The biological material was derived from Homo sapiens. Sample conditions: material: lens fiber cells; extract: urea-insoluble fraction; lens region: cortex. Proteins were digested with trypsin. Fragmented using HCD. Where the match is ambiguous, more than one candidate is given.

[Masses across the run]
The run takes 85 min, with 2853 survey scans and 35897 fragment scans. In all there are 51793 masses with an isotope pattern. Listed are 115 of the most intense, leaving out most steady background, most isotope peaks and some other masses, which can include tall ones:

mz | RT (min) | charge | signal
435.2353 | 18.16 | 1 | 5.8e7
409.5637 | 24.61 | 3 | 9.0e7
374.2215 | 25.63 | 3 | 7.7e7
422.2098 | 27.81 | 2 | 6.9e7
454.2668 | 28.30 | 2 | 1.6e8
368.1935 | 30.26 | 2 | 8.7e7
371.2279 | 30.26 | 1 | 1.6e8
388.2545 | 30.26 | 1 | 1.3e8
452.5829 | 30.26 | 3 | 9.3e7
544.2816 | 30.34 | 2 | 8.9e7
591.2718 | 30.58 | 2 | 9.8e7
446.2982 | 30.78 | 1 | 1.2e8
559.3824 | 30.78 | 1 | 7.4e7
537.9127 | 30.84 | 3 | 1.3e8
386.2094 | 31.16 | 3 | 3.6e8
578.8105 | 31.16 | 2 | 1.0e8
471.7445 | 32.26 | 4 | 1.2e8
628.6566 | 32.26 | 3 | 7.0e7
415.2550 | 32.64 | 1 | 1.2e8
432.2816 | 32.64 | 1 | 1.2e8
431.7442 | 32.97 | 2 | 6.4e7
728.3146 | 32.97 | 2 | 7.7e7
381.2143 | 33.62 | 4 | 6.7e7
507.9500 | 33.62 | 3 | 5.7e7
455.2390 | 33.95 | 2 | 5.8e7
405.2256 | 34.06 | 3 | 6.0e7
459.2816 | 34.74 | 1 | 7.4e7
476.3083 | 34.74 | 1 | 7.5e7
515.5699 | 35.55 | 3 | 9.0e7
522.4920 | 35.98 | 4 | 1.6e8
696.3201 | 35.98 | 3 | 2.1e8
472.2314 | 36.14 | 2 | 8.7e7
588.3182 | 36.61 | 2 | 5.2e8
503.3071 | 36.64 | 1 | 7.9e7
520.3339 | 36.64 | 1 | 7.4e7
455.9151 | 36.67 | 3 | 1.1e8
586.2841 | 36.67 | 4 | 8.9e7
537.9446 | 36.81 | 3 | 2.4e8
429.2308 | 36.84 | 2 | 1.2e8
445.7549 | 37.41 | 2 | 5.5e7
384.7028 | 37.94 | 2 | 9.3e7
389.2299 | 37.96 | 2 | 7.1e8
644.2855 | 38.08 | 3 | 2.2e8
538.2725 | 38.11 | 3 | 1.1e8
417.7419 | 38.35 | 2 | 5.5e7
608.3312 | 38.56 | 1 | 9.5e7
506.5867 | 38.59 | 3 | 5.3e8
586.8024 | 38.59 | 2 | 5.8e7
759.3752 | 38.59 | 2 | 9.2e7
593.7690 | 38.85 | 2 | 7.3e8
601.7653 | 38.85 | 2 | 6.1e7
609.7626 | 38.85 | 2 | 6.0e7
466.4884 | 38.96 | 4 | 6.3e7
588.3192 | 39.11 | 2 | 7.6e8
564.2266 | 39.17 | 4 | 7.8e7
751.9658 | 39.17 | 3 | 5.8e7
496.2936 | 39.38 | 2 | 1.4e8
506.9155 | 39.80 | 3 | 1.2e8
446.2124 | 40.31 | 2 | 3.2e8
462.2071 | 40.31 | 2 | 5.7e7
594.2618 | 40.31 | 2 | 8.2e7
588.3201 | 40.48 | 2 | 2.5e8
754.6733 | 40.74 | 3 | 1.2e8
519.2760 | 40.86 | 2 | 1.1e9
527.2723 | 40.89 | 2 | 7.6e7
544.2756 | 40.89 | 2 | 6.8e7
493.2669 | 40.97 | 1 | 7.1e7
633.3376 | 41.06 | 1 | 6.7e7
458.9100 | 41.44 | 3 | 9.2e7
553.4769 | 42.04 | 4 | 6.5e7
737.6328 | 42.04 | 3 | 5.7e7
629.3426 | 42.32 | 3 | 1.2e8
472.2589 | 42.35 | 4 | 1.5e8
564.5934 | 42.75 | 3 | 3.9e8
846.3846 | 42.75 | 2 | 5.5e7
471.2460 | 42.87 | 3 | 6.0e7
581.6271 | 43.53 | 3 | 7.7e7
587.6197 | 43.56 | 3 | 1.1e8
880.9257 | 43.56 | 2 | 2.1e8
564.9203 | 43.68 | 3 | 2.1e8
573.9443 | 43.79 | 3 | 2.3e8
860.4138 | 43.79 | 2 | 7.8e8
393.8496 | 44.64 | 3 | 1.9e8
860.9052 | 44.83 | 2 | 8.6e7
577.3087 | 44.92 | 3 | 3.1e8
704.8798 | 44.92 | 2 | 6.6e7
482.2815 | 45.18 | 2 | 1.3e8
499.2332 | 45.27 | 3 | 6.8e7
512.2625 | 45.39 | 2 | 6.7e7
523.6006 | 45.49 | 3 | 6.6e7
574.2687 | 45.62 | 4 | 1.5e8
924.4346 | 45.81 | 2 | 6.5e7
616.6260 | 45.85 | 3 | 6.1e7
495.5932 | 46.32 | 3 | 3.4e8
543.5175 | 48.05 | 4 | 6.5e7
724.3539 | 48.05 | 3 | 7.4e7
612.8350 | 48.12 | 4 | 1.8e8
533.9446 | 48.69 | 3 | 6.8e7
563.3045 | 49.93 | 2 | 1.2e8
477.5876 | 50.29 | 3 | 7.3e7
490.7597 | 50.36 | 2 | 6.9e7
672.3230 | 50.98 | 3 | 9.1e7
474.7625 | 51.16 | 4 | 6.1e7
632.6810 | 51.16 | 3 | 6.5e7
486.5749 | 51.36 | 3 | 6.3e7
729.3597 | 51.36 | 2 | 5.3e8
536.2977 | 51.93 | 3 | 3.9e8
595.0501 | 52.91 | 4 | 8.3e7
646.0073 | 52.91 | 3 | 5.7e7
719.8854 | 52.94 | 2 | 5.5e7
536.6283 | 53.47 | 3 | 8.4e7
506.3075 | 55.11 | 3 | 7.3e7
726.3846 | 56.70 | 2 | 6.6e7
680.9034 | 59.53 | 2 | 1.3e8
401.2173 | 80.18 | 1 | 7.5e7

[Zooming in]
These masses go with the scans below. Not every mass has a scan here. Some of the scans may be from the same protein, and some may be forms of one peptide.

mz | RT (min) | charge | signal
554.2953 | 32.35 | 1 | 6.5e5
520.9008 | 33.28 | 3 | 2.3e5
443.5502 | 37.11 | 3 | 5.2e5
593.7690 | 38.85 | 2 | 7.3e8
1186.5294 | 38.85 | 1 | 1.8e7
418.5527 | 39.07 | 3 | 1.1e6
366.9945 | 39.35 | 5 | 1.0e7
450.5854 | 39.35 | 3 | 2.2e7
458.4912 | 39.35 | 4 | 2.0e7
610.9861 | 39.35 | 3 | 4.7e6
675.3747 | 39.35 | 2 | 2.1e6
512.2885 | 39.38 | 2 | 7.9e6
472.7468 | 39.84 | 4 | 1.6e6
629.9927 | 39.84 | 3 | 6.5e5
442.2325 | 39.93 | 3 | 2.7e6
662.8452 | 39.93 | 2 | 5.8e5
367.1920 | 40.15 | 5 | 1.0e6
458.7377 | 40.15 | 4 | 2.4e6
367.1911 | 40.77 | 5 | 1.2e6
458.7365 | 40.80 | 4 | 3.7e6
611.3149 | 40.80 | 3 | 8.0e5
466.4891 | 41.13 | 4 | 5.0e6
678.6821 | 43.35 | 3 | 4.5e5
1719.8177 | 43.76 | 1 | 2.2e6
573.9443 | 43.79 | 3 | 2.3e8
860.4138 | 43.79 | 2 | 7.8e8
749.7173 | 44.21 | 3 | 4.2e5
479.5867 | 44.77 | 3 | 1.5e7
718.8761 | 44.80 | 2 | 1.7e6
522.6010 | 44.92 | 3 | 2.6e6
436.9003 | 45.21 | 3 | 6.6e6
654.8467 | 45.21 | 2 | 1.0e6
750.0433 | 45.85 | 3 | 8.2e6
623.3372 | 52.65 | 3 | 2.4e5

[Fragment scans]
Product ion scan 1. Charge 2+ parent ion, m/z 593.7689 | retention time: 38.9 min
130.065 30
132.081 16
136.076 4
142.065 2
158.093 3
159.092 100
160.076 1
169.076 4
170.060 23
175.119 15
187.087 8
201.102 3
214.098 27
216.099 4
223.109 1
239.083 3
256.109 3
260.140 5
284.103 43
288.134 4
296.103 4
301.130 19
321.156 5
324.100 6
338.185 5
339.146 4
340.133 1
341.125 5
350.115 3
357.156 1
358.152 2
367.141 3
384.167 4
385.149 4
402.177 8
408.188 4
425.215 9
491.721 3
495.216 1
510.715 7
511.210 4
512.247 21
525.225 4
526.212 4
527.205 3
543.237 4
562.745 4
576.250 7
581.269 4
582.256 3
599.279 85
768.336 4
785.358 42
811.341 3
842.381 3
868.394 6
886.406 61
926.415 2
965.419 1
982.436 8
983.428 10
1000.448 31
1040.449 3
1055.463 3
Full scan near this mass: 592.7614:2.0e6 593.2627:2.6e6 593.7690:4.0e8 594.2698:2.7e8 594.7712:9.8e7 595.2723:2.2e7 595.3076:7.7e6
What it could be: {"WNTWSSSYR": 0.99}
Protein: Beta-crystallin B1 (CRYBB1, P53674)
Peak annotations: 175.119 is y1 | 338.185 is y2 | 425.215 is y3 | 512.247 is y4 | 599.279 is y5 | 785.358 is y6 | 886.406 is y7 | 1000.448 is y8 | 301.130 is b2 | 402.177 is b3 | 158.093 is y1-17 | 321.156 is y2-17 | 408.188 is y3-17 | 495.216 is y4-17 | 581.269 is y5-18 | 582.256 is y5-17 | 768.336 is y6-17 | 868.394 is y7-18 | 982.436 is y8-18 | 983.428 is y8-17 | 491.721 is y8-18(2+) | 284.103 is b2-17 | 384.167 is b3-18 | 385.149 is b3-17 | 216.099 is int(NT) | 260.140 is int(TW-28) | 288.134 is int(TW) | 136.076 is imm. Y | 159.092 is imm. W

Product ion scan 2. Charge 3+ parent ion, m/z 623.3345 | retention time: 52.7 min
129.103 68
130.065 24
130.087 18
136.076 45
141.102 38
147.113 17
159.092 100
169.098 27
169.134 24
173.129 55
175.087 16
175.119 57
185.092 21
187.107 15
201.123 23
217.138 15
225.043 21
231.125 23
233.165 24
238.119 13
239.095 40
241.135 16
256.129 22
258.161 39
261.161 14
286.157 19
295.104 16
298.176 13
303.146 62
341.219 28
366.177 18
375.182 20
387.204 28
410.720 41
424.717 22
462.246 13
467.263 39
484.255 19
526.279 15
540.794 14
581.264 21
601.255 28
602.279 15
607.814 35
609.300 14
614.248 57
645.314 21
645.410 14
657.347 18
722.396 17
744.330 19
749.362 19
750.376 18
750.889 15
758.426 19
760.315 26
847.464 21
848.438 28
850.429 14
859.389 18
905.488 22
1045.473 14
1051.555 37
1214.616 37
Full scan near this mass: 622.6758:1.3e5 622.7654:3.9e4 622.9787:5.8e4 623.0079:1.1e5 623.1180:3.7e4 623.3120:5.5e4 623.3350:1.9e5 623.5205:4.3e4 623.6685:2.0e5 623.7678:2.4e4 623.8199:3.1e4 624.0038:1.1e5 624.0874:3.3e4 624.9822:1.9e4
What it could be: {"APSLWVYGFSDRVGSVK": 0.99}
Protein: Beta-crystallin B1 (CRYBB1, P53674)
Peak annotations: 147.113 is y1 | 645.410 is y6 | 847.464 is y8 | 1051.555 is y10 | 526.279 is y10(2+) | 1214.616 is y11 | 607.814 is y11(2+) | 657.347 is y12(2+) | 750.376 is y13(2+) | 169.098 is b2 | 256.129 is b3 | 129.103 is y1-18 | 130.087 is y1-17 | 187.107 is y4-17(2+) | 238.119 is b3-18 | 141.102 is a2 | 298.176 is int(PSL) | 387.204 is int(SLW) | 484.255 is int(PSLW) | 136.076 is imm. Y | 159.092 is imm. W

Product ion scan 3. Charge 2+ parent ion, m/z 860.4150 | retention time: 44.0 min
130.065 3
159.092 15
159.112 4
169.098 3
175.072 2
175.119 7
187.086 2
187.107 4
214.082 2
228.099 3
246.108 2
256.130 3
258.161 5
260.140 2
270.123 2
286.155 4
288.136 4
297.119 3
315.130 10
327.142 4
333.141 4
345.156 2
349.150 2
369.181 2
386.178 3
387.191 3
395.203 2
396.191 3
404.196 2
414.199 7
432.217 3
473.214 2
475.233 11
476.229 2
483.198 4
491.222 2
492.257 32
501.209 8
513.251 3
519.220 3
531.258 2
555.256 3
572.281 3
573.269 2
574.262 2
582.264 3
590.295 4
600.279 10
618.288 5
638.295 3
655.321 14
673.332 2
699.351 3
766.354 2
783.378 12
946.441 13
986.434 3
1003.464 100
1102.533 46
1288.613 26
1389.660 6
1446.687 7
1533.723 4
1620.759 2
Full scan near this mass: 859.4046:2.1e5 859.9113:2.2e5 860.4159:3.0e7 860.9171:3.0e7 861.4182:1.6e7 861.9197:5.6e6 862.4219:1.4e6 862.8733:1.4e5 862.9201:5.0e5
What it could be: {"VSSGTWVGYQYPGYR": 0.99}
Protein: Beta-crystallin B1 (CRYBB1, P53674)
Peak annotations: 175.119 is y1 | 395.203 is y3 | 492.257 is y4 | 655.321 is y5 | 783.378 is y6 | 946.441 is y7 | 1003.464 is y8 | 1102.533 is y9 | 1288.613 is y10 | 1389.660 is y11 | 1446.687 is y12 | 1533.723 is y13 | 1620.759 is y14 | 187.107 is b2 | 618.288 is b6 | 475.233 is y4-17 | 638.295 is y5-17 | 766.354 is y6-17 | 986.434 is y8-17 | 169.098 is b2-18 | 256.130 is b3-18 | 414.199 is b5-18 | 600.279 is b6-18 | 699.351 is b7-18 | 159.112 is a2 | 590.295 is a6 | 175.072 is int(SS) | 228.099 is int(SGT-18) | 246.108 is int(SGT) | 258.161 is int(WV-28) | 260.140 is int(TW-28) | 270.123 is int(TW-18) | 286.155 is int(WV) | 288.136 is int(TW) | 333.141 is int(SSGT) | 345.156 is int(GTW) | 349.150 is int(GYQ) | 159.092 is imm. W

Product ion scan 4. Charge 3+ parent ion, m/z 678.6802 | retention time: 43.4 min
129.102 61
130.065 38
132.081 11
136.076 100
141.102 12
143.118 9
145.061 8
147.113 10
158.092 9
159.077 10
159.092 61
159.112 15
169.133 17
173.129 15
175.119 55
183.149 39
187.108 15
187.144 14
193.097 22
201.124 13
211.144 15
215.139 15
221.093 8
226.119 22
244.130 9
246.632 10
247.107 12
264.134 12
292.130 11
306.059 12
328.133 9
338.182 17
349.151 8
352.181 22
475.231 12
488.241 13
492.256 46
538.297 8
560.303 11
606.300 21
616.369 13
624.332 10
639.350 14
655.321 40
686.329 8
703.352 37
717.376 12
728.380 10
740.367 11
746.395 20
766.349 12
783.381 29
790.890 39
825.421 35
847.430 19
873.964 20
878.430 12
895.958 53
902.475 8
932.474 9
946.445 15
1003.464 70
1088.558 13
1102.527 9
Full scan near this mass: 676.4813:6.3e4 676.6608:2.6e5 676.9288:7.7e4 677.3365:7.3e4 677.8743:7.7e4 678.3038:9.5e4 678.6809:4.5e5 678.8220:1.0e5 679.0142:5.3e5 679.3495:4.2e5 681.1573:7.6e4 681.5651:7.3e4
Compared with scan 3, the neutral mass is about 314.20 Da heavier. Recurring here: scan 3's y1, y4, y5, y6, y7, y8 and y9. Moved by the same mass: that scan's b6 to 932.474 (b9 here).
What it could be: {"SVKVSSGTWVGYQYPGYR": 0.99}
Protein: Beta-crystallin B1 (CRYBB1, P53674)
Peak annotations: 175.119 is y1 | 338.182 is y2 | 492.256 is y4 | 246.632 is y4(2+) | 655.321 is y5 | 783.381 is y6 | 946.445 is y7 | 1003.464 is y8 | 1102.527 is y9 | 187.108 is b2 | 746.395 is b8 | 932.474 is b9 | 1088.558 is b11 | 158.092 is y1-17 | 475.231 is y4-17 | 766.349 is y6-17 | 686.329 is y11-18(2+) | 728.380 is b8-18 | 159.112 is a2 | 145.061 is int(SG) | 159.077 is int(GT) | 193.097 is int(GY-28) | 221.093 is int(GY) | 264.134 is int(YQ-28) | 292.130 is int(YQ) | 349.151 is int(GYQ) | 136.076 is imm. Y | 159.092 is imm. W

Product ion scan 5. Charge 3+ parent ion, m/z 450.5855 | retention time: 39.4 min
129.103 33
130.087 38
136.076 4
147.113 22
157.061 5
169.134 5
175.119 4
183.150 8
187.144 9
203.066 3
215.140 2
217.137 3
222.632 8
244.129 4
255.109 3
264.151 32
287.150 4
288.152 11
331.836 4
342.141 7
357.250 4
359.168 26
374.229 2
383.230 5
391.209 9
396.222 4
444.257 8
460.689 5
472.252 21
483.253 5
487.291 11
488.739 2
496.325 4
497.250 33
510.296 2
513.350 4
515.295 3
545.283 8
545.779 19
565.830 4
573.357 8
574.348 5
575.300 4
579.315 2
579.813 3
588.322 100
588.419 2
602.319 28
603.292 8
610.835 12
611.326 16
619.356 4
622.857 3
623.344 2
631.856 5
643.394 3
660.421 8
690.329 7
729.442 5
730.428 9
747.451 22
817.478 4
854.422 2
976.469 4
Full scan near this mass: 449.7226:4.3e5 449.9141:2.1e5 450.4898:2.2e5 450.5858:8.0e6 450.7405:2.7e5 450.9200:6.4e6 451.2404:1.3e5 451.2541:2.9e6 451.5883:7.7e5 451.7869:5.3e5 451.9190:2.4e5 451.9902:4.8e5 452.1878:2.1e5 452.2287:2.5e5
What it could be: {"SDRLMSFRPIK": 0.99}
Protein: Beta-crystallin B1 (CRYBB1, P53674)
Peak annotations: 147.113 is y1 | 357.250 is y3 | 513.350 is y4 | 660.421 is y5 | 747.451 is y6 | 374.229 is y6(2+) | 574.348 is y9(2+) | 383.230 is y9(3+) | 631.856 is y10(2+) | 203.066 is b2 | 359.168 is b3 | 472.252 is b4 | 603.292 is b5 | 690.329 is b6 | 497.250 is b8(2+) | 545.779 is b9(2+) | 602.319 is b10(2+) | 129.103 is y1-18 | 130.087 is y1-17 | 496.325 is y4-17 | 643.394 is y5-17 | 729.442 is y6-18 | 730.428 is y6-17 | 487.291 is y8-18(2+) | 565.830 is y9-17(2+) | 623.344 is y10-17(2+) | 342.141 is b3-17 | 976.469 is b8-17 | 488.739 is b8-17(2+) | 444.257 is a4 | 575.300 is a5 | 391.209 is int(SFR)

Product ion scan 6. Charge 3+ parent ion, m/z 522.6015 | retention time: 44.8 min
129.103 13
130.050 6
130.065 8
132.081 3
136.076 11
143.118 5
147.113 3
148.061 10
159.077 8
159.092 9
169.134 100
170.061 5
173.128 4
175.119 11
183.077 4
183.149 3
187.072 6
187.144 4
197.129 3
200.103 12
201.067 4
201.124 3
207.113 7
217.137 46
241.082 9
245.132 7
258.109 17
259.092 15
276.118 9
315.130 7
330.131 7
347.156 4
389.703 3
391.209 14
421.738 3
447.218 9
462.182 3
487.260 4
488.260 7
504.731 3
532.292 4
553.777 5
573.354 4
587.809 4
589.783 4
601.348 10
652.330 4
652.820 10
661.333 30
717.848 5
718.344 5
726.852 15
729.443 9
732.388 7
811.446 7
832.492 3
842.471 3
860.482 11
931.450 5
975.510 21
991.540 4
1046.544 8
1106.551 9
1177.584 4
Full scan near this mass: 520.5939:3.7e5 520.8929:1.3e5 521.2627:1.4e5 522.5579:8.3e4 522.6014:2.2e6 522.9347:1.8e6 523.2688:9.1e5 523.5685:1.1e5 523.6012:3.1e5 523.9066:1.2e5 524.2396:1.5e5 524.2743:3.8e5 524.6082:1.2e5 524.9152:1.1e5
What it could be: {"LMSFRPIKMDAQE": 0.98}
Protein: Beta-crystallin B1 (CRYBB1, P53674)
Peak annotations: 148.061 is y1 | 276.118 is y2 | 347.156 is y3 | 462.182 is y4 | 931.450 is y8 | 661.333 is y11(2+) | 726.852 is y12(2+) | 245.132 is b2 | 732.388 is b6 | 130.050 is y1-18 | 258.109 is y2-18 | 259.092 is y2-17 | 330.131 is y3-17 | 652.330 is y11-18(2+) | 652.820 is y11-17(2+) | 717.848 is y12-18(2+) | 718.344 is y12-17(2+) | 217.137 is a2 | 315.130 is int(DAQ) | 391.209 is int(SFR) | 488.260 is int(SFRP)

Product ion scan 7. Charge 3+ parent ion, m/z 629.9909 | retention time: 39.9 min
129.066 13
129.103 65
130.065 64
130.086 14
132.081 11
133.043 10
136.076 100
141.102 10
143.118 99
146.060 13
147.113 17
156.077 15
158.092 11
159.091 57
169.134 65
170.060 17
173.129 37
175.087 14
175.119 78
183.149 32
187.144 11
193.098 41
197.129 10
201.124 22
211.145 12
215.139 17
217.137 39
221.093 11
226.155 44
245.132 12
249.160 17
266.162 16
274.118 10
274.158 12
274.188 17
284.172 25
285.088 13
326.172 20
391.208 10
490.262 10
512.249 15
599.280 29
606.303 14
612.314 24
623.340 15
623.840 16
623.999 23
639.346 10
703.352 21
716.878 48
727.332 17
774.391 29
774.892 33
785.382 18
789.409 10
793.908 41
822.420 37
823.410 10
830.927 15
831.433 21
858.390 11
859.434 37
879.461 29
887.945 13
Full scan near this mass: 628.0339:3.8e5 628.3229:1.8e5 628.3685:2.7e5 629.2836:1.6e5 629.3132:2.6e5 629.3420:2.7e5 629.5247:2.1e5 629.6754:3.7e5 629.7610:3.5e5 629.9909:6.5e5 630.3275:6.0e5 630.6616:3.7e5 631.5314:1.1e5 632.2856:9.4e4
What it could be: no confident match

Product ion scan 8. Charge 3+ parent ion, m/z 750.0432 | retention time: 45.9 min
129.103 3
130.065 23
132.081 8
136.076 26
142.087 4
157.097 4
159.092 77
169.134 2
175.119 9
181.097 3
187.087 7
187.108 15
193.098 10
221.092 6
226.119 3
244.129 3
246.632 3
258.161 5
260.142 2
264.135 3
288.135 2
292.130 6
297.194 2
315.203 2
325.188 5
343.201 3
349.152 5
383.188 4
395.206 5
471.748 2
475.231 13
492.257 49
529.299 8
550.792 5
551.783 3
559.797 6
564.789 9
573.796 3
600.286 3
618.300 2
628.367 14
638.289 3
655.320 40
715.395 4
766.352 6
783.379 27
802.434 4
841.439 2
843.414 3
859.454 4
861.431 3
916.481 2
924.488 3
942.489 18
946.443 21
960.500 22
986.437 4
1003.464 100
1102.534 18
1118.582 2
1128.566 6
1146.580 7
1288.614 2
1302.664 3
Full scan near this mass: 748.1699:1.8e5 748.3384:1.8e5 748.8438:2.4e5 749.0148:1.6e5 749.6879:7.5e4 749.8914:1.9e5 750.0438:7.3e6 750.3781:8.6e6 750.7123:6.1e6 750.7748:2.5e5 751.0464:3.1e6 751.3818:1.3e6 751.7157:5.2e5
Against scan 4, this peptide measures about 214.09 Da heavier. Recurring here: that scan's y1, y4, y4(2+), y5, y6, y7, y8 and y9. Shifted by that mass: scan 4's b8 to 960.500 (b10 here), b9 to 1146.580 (b11 here), b11 to 1302.664 (b13 here).
What it could be: {"VGSVK[+58.0055]VSSGTWVGYQYPGYR": 0.75}
Protein: Beta-crystallin B1 (CRYBB1, P53674), if the peptide is right
Peak annotations: 175.119 is y1 | 395.206 is y3 | 492.257 is y4 | 246.632 is y4(2+) | 655.320 is y5 | 783.379 is y6 | 946.443 is y7 | 1003.464 is y8 | 1102.534 is y9 | 1288.614 is y10 | 157.097 is b2 | 244.129 is b3 | 343.201 is b4 | 529.299 is b5 | 628.367 is b6 | 715.395 is b7 | 802.434 is b8 | 859.454 is b9 | 960.500 is b10 | 1146.580 is b11 | 573.796 is b11(2+) | 1302.664 is b13 | 475.231 is y4-17 | 638.289 is y5-17 | 766.352 is y6-17 | 986.437 is y8-17 | 226.119 is b3-18 | 325.188 is b4-18 | 841.439 is b9-18 | 942.489 is b10-18 | 471.748 is b10-18(2+) | 1128.566 is b11-18 | 564.789 is b11-18(2+) | 129.103 is a2 | 315.203 is a4 | 1118.582 is a11 | 187.108 is int(SV) | 193.098 is int(GY-28) | 221.092 is int(GY) | 260.142 is int(TW-28) | 264.135 is int(YQ-28) | 288.135 is int(TW) | 292.130 is int(YQ) | 349.152 is int(GYQ) | 136.076 is imm. Y | 159.092 is imm. W

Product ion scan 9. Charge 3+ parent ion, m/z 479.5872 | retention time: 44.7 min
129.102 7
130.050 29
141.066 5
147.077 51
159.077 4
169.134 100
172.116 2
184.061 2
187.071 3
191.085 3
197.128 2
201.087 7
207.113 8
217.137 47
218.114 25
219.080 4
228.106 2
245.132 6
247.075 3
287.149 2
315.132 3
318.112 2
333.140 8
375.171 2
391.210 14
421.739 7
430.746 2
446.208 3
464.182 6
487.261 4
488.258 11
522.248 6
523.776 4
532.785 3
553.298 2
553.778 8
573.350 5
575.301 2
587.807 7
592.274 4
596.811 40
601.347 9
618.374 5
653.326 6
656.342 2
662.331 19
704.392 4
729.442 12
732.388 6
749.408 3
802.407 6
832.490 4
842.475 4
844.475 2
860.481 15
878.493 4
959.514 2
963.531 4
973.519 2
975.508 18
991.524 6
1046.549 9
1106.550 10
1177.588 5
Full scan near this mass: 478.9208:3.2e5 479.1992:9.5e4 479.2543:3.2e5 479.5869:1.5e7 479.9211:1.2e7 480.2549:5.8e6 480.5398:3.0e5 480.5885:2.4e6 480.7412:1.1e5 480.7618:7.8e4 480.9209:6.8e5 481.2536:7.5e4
Against scan 6, this peptide measures about 129.04 Da lighter. Recurring here: that scan's b2 and b6. Moved by the same mass, divided by the ion's charge: that scan's y2 to 147.077 (y1 here), y3 to 218.114 (y2 here), y4 to 333.140 (y3 here), y8 to 802.407 (y7 here), y11(2+) to 596.811 (y10(2+) here).
What it could be: {"LMSFRPIKMDAQ": 0.99}
Protein: Beta-crystallin B1 (CRYBB1, P53674)
Peak annotations: 147.077 is y1 | 218.114 is y2 | 333.140 is y3 | 464.182 is y4 | 592.274 is y5 | 802.407 is y7 | 553.298 is y9(2+) | 596.811 is y10(2+) | 662.331 is y11(2+) | 245.132 is b2 | 732.388 is b6 | 130.050 is y1-17 | 201.087 is y2-17 | 315.132 is y3-18 | 587.807 is y10-18(2+) | 653.326 is y11-18(2+) | 217.137 is a2 | 704.392 is a6 | 159.077 is int(DA-28) | 187.071 is int(DA) | 191.085 is int(MS-28) | 219.080 is int(MS) | 247.075 is int(MD) | 318.112 is int(MDA) | 375.171 is int(KMD) | 391.210 is int(SFR) | 446.208 is int(KMDA) | 488.258 is int(IKMD) | 522.248 is int(MSFR) | 656.342 is int(PIKMDA)

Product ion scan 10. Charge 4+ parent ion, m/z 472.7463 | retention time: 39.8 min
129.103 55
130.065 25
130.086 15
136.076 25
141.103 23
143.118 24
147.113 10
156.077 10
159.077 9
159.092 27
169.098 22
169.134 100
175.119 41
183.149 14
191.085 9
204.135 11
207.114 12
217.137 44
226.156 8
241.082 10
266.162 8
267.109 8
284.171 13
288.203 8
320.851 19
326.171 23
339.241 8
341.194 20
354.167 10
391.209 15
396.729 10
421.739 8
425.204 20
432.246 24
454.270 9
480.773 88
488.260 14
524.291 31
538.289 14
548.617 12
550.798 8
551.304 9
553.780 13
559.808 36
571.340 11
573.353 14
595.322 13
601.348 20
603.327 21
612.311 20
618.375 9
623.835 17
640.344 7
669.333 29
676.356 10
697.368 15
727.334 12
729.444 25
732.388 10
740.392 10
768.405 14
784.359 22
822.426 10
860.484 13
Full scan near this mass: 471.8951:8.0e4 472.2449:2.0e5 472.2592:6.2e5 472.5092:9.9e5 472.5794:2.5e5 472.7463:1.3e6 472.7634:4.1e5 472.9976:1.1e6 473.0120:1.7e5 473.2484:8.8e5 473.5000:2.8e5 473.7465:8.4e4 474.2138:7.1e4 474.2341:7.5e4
What it could be: {"LMSFRPIK[+57.0215]MDAQEHK": 0.15, "LMSFRPIKMD[+57.0215]AQEHK": 0.10, "[+57.0215]-LMSFRPIKMDAQEHK": 0.05}
Same sequence; the site is what is uncertain.
Protein: Beta-crystallin B1 (CRYBB1, P53674), if the peptide is right
Peak annotations (top candidate): 147.113 is y1 | 284.171 is y2 | 207.114 is y3(2+) | 612.311 is y5 | 727.334 is y6 | 822.426 is y13(2+) | 548.617 is y13(3+) | 732.388 is b6 | 129.103 is y1-18 | 130.086 is y1-17 | 266.162 is y2-18 | 217.137 is a2

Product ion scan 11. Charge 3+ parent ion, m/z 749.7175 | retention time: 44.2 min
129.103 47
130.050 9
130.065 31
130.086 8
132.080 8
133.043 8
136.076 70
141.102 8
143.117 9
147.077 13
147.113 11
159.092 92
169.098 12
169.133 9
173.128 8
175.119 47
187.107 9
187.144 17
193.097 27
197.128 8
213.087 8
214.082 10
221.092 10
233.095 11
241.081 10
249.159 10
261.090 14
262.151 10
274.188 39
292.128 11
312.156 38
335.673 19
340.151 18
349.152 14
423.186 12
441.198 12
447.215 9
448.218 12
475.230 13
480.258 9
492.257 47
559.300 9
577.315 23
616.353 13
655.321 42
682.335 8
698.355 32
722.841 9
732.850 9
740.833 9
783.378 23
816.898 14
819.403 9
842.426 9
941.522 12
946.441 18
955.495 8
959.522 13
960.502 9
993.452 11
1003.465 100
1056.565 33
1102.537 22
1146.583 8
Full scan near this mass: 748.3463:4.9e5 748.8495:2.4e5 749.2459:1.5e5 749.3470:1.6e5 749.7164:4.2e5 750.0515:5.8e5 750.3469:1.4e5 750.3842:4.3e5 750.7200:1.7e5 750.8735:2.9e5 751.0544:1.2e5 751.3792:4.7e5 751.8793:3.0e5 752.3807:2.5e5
What it could be: {"[+57.0215]-VGSVKVSSGTWVGYQYPGYR": 0.20, "VGSVK[+57.0215]VSSGTWVGYQYPGYR": 0.15}
Same sequence; the site is what is uncertain.
Protein: Beta-crystallin B1 (CRYBB1, P53674), if the peptide is right
Peak annotations (top candidate): 175.119 is y1 | 492.257 is y4 | 655.321 is y5 | 783.378 is y6 | 946.441 is y7 | 1003.465 is y8 | 1102.537 is y9 | 959.522 is b10 | 480.258 is b10(2+) | 475.230 is y4-17 | 129.103 is a1 | 169.098 is int(SV-18) | 187.107 is int(SV) | 193.097 is int(GY-28) | 221.092 is int(GY) | 292.128 is int(YQ) | 349.152 is int(GYQ) | 448.218 is int(VGYQ) | 136.076 is imm. Y | 159.092 is imm. W

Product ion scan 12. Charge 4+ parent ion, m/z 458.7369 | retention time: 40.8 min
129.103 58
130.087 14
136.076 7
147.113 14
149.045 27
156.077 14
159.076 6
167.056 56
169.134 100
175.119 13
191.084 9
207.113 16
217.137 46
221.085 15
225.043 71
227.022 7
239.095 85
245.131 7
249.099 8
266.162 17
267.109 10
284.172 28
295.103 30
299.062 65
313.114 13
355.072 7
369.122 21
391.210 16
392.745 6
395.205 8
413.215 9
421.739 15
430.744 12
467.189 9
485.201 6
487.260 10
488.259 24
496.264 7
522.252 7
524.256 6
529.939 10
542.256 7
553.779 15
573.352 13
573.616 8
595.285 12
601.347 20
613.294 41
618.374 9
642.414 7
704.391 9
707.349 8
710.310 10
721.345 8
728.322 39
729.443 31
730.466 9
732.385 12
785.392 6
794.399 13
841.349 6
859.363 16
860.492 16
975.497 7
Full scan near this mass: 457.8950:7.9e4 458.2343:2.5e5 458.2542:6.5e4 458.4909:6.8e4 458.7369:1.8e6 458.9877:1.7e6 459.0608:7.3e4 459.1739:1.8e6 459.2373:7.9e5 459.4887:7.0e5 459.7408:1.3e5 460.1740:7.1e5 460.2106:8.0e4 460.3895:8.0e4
Relative to scan 6, the neutral mass is about 266.14 Da heavier. The peaks in common include scan 6's b2 and b6. Moved by the same mass, divided by the ion's charge: that scan's y2 to 542.256 (y4 here), y3 to 613.294 (y5 here), y4 to 728.322 (y6 here), y11(2+) to 794.399 (y13(2+) here).
What it could be: {"LMSFRPIKMDAQ[+0.9840]EHK": 0.98}
Protein: Beta-crystallin B1 (CRYBB1, P53674)
Peak annotations: 147.113 is y1 | 284.172 is y2 | 413.215 is y3 | 207.113 is y3(2+) | 542.256 is y4 | 613.294 is y5 | 728.322 is y6 | 859.363 is y7 | 794.399 is y13(2+) | 529.939 is y13(3+) | 573.616 is y14(3+) | 245.131 is b2 | 732.385 is b6 | 129.103 is y1-18 | 130.087 is y1-17 | 266.162 is y2-18 | 395.205 is y3-18 | 595.285 is y5-18 | 710.310 is y6-18 | 841.349 is y7-18 | 785.392 is y13-18(2+) | 217.137 is a2 | 704.391 is a6 | 391.210 is int(SFR) | 467.189 is int(AQ[+0.9840]EH) | 488.259 is int(SFRP) | 522.252 is int(MSFR)

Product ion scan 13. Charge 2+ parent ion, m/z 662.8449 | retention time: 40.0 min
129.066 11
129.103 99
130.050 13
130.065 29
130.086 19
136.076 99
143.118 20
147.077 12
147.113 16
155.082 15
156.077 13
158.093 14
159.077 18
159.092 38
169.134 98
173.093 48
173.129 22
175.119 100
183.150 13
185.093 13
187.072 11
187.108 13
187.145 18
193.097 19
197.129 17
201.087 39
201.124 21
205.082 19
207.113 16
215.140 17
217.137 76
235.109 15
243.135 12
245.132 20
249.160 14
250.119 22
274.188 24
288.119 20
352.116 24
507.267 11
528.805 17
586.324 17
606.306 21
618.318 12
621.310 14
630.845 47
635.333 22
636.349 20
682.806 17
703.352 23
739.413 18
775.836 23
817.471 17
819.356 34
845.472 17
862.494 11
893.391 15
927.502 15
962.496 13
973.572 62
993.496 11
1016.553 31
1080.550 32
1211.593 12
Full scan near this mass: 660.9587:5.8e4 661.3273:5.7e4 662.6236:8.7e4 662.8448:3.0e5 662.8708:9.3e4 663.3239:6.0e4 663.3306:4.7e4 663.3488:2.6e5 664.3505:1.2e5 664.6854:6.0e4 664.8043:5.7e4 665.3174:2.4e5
Relative to scan 9, this peptide measures about 112.06 Da lighter. Shared peaks include scan 9's b2. Moved by the same mass, divided by the ion's charge: that scan's y4 to 352.116 (y3 here), y11(2+) to 606.306 (y10(2+) here).
What it could be: {"LMSFRPIKM[+15.9949]DA": 0.99}
Protein: Beta-crystallin B1 (CRYBB1, P53674)
Peak annotations: 205.082 is y2 | 352.116 is y3 | 1080.550 is y9 | 1211.593 is y10 | 606.306 is y10(2+) | 245.132 is b2 | 635.333 is b5 | 845.472 is b7 | 973.572 is b8 | 618.318 is b10(2+) | 187.072 is y2-18 | 288.119 is y3-64 | 1016.553 is y9-64 | 217.137 is a2 | 817.471 is a7 | 630.845 is precursor-64(2+)

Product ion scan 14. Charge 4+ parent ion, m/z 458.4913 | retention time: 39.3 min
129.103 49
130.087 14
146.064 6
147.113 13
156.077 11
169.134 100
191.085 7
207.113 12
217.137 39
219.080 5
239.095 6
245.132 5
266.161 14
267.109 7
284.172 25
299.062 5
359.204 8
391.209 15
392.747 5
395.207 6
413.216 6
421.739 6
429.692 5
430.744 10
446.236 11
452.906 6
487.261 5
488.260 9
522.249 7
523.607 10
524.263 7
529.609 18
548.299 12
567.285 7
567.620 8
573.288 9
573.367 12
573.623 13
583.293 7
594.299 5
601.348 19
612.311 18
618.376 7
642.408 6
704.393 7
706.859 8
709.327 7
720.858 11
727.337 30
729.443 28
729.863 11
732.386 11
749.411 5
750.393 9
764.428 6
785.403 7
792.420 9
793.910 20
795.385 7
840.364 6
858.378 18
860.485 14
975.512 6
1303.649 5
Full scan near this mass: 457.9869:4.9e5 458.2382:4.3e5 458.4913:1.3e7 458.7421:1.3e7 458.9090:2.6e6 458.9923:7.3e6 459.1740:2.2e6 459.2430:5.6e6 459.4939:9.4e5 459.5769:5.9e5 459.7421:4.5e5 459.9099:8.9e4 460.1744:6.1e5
Relative to scan 12, the neutral mass is about 0.98 Da lighter. Shared peaks include that scan's b2, b6, y1, y2, y3 and y3(2+). Moved by the same mass, divided by the ion's charge: scan 12's y5 to 612.311, y6 to 727.337, y7 to 858.378, y13(2+) to 793.910, y13(3+) to 529.609.
What it could be: {"LMSFRPIKMDAQEHK": 0.98}
Protein: Beta-crystallin B1 (CRYBB1, P53674)
Peak annotations: 147.113 is y1 | 284.172 is y2 | 413.216 is y3 | 207.113 is y3(2+) | 612.311 is y5 | 727.337 is y6 | 858.378 is y7 | 429.692 is y7(2+) | 750.393 is y12(2+) | 793.910 is y13(2+) | 529.609 is y13(3+) | 573.288 is y14(3+) | 245.132 is b2 | 732.386 is b6 | 129.103 is y1-18 | 130.087 is y1-17 | 266.161 is y2-18 | 395.207 is y3-18 | 594.299 is y5-18 | 709.327 is y6-18 | 840.364 is y7-18 | 785.403 is y13-17(2+) | 217.137 is a2 | 704.393 is a6 | 391.209 is int(SFR) | 488.260 is int(SFRP) | 522.249 is int(MSFR) | 573.623 is y14(3+) iso1
Likely also present: RPFFPFHSPSR, charge 3, m/z 458.91; its peaks: 359.204 is y3 | 446.236 is y4 | 548.299 is b4 | 583.293 is y5 | 792.420 is b6

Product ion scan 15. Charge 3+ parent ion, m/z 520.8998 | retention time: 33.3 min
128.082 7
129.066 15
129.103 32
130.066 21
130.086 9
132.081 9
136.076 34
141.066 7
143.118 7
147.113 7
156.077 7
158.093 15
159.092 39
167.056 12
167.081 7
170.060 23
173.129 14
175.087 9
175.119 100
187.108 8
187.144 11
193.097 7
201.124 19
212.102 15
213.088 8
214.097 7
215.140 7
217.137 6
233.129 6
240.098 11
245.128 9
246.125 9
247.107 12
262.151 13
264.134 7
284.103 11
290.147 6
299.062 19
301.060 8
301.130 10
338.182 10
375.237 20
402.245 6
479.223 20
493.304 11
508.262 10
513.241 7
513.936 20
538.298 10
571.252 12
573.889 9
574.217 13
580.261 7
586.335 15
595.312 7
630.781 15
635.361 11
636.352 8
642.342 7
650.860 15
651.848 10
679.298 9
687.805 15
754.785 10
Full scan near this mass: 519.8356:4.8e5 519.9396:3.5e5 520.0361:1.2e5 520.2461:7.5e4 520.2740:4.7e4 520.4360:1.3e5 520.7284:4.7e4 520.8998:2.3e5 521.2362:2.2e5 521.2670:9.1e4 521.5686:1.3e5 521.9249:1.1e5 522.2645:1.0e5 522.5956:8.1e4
What it could be: {"WNTW[+15.9949]SSSYRSDR": 0.90}
Protein: Beta-crystallin B1 (CRYBB1, P53674)
Peak annotations: 175.119 is y1 | 290.147 is y2 | 479.223 is y8(2+) | 580.261 is y9(2+) | 630.781 is y10(2+) | 687.805 is y11(2+) | 301.130 is b2 | 158.093 is y1-17 | 571.252 is y9-18(2+) | 679.298 is y11-17(2+) | 284.103 is b2-17 | 136.076 is imm. Y | 159.092 is imm. W

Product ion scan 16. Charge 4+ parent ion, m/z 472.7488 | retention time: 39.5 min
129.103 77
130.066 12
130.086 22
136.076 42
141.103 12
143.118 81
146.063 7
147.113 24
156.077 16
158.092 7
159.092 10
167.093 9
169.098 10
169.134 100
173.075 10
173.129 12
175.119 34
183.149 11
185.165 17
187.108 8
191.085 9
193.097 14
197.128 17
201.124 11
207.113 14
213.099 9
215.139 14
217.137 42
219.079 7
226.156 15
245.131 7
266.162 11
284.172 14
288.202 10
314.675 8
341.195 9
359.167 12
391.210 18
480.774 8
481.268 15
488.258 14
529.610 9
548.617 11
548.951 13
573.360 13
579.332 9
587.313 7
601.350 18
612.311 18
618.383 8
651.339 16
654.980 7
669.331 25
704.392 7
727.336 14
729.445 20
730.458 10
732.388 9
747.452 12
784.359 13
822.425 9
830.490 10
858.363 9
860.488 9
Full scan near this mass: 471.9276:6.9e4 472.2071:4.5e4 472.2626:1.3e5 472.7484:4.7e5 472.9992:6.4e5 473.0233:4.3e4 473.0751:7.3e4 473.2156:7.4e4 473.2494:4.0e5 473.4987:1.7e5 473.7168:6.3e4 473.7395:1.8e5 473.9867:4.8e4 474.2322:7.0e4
What it could be: {"LMSFRPIK[+57.0215]MDAQEHK": 0.35, "LMSFRPIKMD[+57.0215]AQEHK": 0.15, "LMSFRPIKMDAQE[+57.0215]HK": 0.10}
Same sequence; the site is what is uncertain.
Protein: Beta-crystallin B1 (CRYBB1, P53674), if the peptide is right
Peak annotations (top candidate): 147.113 is y1 | 284.172 is y2 | 207.113 is y3(2+) | 612.311 is y5 | 727.336 is y6 | 822.425 is y13(2+) | 548.617 is y13(3+) | 245.131 is b2 | 732.388 is b6 | 129.103 is y1-18 | 130.086 is y1-17 | 266.162 is y2-18 | 217.137 is a2 | 704.392 is a6 | 548.951 is y13(3+) iso1

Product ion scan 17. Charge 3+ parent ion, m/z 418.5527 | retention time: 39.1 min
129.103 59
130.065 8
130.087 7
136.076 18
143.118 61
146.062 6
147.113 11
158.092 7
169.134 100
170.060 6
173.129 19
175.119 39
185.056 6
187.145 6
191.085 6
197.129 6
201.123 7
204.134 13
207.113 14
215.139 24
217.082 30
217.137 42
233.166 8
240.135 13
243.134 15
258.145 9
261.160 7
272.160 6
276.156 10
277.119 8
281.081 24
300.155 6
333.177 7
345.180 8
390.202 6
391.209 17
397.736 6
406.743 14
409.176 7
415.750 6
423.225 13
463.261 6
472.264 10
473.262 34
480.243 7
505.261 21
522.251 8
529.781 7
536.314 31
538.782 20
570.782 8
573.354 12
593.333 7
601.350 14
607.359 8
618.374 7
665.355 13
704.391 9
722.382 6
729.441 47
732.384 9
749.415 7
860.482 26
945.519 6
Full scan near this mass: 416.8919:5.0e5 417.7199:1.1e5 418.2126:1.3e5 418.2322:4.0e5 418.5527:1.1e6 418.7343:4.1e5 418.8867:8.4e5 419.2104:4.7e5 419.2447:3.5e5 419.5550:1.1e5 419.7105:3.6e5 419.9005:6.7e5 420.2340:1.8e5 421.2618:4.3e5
Compared with scan 9, the neutral mass is about 183.10 Da lighter. Shared peaks include that scan's b6. Shifted by that mass, divided by the ion's charge: scan 9's y4 to 281.081 (y2 here), y5 to 409.176 (y3 here), y10(2+) to 505.261 (y8(2+) here), y11(2+) to 570.782 (y9(2+) here).
What it could be: {"LMSFRPIKM[+15.9949]D": 0.75}
Protein: Beta-crystallin B1 (CRYBB1, P53674), if the peptide is right
Peak annotations: 281.081 is y2 | 409.176 is y3 | 505.261 is y8(2+) | 570.782 is y9(2+) | 732.384 is b6 | 217.082 is y2-64 | 345.180 is y3-64 | 945.519 is y8-64 | 473.262 is y8-64(2+) | 538.782 is y9-64(2+) | 217.137 is a2 | 704.391 is a6

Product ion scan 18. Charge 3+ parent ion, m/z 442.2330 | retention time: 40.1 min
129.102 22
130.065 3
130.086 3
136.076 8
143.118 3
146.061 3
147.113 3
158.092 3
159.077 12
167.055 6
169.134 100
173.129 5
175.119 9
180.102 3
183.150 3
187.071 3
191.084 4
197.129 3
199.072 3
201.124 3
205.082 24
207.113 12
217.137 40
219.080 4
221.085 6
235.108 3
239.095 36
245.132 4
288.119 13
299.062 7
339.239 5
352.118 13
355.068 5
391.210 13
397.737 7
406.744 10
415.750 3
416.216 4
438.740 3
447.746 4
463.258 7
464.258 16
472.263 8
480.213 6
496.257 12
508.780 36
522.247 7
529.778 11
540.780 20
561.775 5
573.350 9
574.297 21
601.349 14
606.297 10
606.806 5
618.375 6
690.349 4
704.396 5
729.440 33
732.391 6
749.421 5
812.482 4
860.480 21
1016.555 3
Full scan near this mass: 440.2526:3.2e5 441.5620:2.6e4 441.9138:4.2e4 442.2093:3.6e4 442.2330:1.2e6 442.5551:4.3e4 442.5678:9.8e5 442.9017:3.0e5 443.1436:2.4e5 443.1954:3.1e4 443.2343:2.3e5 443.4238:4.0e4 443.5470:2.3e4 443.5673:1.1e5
The same neutral mass as scan 13, in a different charge state and at about the same time. The peaks in common include that scan's b2, y2, y3 and y10(2+).
What it could be: {"LMSFRPIKM[+15.9949]DA": 0.99}
Protein: Beta-crystallin B1 (CRYBB1, P53674)
Peak annotations: 205.082 is y2 | 352.118 is y3 | 480.213 is y4 | 690.349 is y6 | 540.780 is y9(2+) | 606.297 is y10(2+) | 245.132 is b2 | 732.391 is b6 | 187.071 is y2-18 | 288.119 is y3-64 | 416.216 is y4-64 | 1016.555 is y9-64 | 508.780 is y9-64(2+) | 574.297 is y10-64(2+) | 217.137 is a2 | 704.396 is a6

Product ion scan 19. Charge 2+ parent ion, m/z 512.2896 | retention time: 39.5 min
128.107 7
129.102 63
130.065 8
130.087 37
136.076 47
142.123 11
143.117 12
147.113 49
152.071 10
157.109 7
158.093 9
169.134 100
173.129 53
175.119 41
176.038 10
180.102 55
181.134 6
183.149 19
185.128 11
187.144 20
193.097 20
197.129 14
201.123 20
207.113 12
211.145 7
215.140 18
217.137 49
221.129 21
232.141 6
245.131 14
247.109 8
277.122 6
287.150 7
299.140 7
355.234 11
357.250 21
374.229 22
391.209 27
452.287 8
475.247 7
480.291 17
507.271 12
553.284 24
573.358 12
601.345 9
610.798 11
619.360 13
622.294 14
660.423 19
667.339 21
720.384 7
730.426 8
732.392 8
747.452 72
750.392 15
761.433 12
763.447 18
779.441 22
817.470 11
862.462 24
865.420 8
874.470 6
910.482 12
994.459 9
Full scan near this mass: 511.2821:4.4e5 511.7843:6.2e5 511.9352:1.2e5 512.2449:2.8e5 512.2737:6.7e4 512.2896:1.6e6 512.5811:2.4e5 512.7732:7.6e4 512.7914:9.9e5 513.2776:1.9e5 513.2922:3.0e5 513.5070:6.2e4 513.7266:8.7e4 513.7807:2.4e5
Relative to scan 5, this peptide measures about 326.17 Da lighter. Recurring here: scan 5's y1, y3, y5, y6 and y6(2+). Moved by the same mass: scan 5's b5 to 277.122 (b2 here).
What it could be: {"LM[+31.9898]SFRPIK": 0.90}
Protein: Beta-crystallin B1 (CRYBB1, P53674)
Peak annotations: 147.113 is y1 | 357.250 is y3 | 660.423 is y5 | 747.452 is y6 | 374.229 is y6(2+) | 910.482 is y7 | 277.122 is b2 | 129.102 is y1-18 | 130.087 is y1-17 | 730.426 is y6-17

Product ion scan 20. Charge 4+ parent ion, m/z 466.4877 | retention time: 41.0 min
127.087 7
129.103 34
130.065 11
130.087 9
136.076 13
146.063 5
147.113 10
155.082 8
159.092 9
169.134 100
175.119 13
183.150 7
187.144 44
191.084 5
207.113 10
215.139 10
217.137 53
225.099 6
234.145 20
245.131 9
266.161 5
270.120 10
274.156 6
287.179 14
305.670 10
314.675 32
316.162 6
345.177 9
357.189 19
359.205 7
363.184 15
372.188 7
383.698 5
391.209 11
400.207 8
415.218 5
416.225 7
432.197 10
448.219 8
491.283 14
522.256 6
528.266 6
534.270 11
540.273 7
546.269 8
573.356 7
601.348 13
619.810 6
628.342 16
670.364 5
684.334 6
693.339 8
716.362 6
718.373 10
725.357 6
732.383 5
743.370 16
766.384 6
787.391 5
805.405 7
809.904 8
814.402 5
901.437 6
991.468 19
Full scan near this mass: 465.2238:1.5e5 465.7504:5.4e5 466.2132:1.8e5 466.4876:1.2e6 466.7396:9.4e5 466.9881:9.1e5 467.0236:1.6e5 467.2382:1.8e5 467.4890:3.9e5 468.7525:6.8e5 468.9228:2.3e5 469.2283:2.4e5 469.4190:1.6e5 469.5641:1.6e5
What it could be: unassigned

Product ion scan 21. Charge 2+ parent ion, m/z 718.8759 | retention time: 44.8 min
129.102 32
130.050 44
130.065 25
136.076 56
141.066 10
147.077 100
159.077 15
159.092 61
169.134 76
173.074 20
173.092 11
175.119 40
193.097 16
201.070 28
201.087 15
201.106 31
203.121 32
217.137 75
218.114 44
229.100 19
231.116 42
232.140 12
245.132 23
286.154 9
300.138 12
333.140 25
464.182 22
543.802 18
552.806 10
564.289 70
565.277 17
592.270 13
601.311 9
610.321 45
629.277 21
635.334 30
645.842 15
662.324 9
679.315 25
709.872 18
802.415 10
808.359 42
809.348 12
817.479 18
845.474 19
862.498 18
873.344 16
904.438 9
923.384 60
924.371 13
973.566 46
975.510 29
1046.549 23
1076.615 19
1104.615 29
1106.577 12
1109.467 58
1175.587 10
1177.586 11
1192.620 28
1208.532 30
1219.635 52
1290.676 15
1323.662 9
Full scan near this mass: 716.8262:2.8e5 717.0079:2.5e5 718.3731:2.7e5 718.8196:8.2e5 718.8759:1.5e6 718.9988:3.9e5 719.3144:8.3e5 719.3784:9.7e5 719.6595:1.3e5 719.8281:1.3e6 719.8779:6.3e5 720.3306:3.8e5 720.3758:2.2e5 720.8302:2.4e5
Same neutral mass as scan 9, at another charge and at about the same time. Shared peaks include that scan's b2, y1, y2, y3, y4, y5, y7 and y11(2+).
What it could be: {"LMSFRPIKMDAQ": 0.99}
Protein: Beta-crystallin B1 (CRYBB1, P53674)
Peak annotations: 147.077 is y1 | 218.114 is y2 | 333.140 is y3 | 464.182 is y4 | 592.270 is y5 | 802.415 is y7 | 1192.620 is y10 | 1323.662 is y11 | 662.324 is y11(2+) | 245.132 is b2 | 635.334 is b5 | 845.474 is b7 | 973.566 is b8 | 1104.615 is b9 | 552.806 is b9(2+) | 1219.635 is b10 | 610.321 is b10(2+) | 1290.676 is b11 | 645.842 is b11(2+) | 130.050 is y1-17 | 201.087 is y2-17 | 1175.587 is y10-17 | 543.802 is b9-18(2+) | 601.311 is b10-18(2+) | 217.137 is a2 | 817.479 is a7 | 1076.615 is a9 | 709.872 is precursor-18(2+)

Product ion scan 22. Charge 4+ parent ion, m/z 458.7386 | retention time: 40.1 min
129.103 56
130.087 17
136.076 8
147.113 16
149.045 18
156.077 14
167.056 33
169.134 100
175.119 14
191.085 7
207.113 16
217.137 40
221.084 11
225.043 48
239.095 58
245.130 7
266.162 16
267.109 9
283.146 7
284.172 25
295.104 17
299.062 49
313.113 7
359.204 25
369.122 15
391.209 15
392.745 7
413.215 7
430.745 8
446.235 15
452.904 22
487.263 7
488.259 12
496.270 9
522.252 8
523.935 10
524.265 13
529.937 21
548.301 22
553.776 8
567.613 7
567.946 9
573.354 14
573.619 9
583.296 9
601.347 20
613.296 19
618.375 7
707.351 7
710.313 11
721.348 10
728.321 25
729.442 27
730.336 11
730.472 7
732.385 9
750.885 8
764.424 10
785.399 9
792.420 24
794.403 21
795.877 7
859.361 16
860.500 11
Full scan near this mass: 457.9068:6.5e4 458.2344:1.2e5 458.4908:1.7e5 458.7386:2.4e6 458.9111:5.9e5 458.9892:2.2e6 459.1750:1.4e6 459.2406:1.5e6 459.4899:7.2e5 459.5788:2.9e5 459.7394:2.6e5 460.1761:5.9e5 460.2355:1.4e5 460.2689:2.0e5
Same precursor as scan 12. The peaks in common include that scan's y3, y3(2+), y5, y6, y7, y13(2+), y13(3+) and y14(3+).
What it could be: {"LMSFRPIKMDAQ[+0.9840]EHK": 0.98}
Protein: Beta-crystallin B1 (CRYBB1, P53674)
Peak annotations: 147.113 is y1 | 284.172 is y2 | 413.215 is y3 | 207.113 is y3(2+) | 613.296 is y5 | 728.321 is y6 | 859.361 is y7 | 750.885 is y12(2+) | 794.403 is y13(2+) | 529.937 is y13(3+) | 573.619 is y14(3+) | 245.130 is b2 | 732.385 is b6 | 129.103 is y1-18 | 130.087 is y1-17 | 266.162 is y2-18 | 710.313 is y6-18 | 785.399 is y13-18(2+) | 217.137 is a2 | 391.209 is int(SFR) | 488.259 is int(SFRP) | 522.252 is int(MSFR)

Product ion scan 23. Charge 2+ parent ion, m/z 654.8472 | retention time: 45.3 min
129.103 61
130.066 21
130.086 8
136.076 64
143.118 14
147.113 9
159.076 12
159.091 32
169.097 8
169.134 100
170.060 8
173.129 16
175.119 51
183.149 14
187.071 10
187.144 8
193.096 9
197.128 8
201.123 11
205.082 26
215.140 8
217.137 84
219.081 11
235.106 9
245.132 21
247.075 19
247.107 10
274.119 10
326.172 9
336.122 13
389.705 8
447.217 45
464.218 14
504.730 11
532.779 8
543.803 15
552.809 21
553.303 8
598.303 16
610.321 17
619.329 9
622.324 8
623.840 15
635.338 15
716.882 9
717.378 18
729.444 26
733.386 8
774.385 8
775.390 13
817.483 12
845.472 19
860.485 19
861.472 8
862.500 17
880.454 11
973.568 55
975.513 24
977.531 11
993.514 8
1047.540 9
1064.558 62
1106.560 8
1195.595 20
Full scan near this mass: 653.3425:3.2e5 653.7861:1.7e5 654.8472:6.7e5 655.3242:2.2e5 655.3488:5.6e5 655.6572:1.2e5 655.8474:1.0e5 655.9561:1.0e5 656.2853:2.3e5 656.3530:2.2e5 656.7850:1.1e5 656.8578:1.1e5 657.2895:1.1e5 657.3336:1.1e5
Against scan 13, this peptide measures about 16.00 Da lighter. Shared peaks include scan 13's b2, b5, b7, b8 and y2. Moved by the same mass, divided by the ion's charge: that scan's b10(2+) to 610.321, y3 to 336.122, y9 to 1064.558, y10 to 1195.595, y10(2+) to 598.303.
What it could be: {"LMSFRPIKMDA": 0.99}
Protein: Beta-crystallin B1 (CRYBB1, P53674)
Peak annotations: 205.082 is y2 | 336.122 is y3 | 464.218 is y4 | 977.531 is y8 | 1064.558 is y9 | 532.779 is y9(2+) | 1195.595 is y10 | 598.303 is y10(2+) | 245.132 is b2 | 635.338 is b5 | 845.472 is b7 | 973.568 is b8 | 552.809 is b9(2+) | 610.321 is b10(2+) | 187.071 is y2-18 | 1047.540 is y9-17 | 543.803 is b9-18(2+) | 217.137 is a2

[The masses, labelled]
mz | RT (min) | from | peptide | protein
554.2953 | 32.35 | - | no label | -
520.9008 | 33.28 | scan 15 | WNTW[+15.9949]SSSYRSDR | CRYBB1
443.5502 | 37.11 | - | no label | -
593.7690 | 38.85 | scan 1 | WNTWSSSYR | CRYBB1
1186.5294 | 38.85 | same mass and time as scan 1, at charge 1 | WNTWSSSYR | CRYBB1
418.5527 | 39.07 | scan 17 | LMSFRPIKM[+15.9949]D (uncertain) | CRYBB1, if the peptide is right
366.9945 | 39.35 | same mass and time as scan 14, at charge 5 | LMSFRPIKMDAQEHK | CRYBB1
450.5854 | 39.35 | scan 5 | SDRLMSFRPIK | CRYBB1
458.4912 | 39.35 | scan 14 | LMSFRPIKMDAQEHK | CRYBB1
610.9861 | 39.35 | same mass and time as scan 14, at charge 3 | LMSFRPIKMDAQEHK | CRYBB1
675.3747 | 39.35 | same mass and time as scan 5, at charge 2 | SDRLMSFRPIK | CRYBB1
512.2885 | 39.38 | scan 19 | LM[+31.9898]SFRPIK | CRYBB1
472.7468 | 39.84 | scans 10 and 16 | LMSFRPIK[+57.0215]MDAQEHK (only a guess) | CRYBB1, if the peptide is right
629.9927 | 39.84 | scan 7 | no label | -
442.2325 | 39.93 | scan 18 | LMSFRPIKM[+15.9949]DA | CRYBB1
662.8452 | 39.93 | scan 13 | LMSFRPIKM[+15.9949]DA | CRYBB1
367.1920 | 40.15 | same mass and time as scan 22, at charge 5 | LMSFRPIKMDAQ[+0.9840]EHK | CRYBB1
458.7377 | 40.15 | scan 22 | LMSFRPIKMDAQ[+0.9840]EHK | CRYBB1
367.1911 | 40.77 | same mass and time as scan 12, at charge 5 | LMSFRPIKMDAQ[+0.9840]EHK | CRYBB1
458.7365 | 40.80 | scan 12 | LMSFRPIKMDAQ[+0.9840]EHK | CRYBB1
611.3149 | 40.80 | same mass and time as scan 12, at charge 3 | LMSFRPIKMDAQ[+0.9840]EHK | CRYBB1
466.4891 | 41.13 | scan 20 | no label | -
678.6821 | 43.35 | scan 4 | SVKVSSGTWVGYQYPGYR | CRYBB1
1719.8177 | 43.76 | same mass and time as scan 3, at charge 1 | VSSGTWVGYQYPGYR | CRYBB1
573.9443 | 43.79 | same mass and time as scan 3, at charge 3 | VSSGTWVGYQYPGYR | CRYBB1
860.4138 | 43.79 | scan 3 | VSSGTWVGYQYPGYR | CRYBB1
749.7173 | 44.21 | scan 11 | [+57.0215]-VGSVKVSSGTWVGYQYPGYR (only a guess) | CRYBB1, if the peptide is right
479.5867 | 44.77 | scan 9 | LMSFRPIKMDAQ | CRYBB1
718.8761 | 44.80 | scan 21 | LMSFRPIKMDAQ | CRYBB1
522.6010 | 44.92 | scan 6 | LMSFRPIKMDAQE | CRYBB1
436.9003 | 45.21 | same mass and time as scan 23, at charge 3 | LMSFRPIKMDA | CRYBB1
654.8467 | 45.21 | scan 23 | LMSFRPIKMDA | CRYBB1
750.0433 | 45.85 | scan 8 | VGSVK[+58.0055]VSSGTWVGYQYPGYR (uncertain) | CRYBB1, if the peptide is right
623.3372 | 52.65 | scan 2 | APSLWVYGFSDRVGSVK | CRYBB1

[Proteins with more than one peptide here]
- Scans 1, 2, 3, 4, 5, 6, 9, 12, 13, 14, 15, 18, 19, 21, 22 and 23: 11 peptides of Beta-crystallin B1 (CRYBB1, P53674). These scans cover residues 124-150 and 171-202 of its 252 residues. Scans 8, 10, 11, 16 and 17 may belong here too.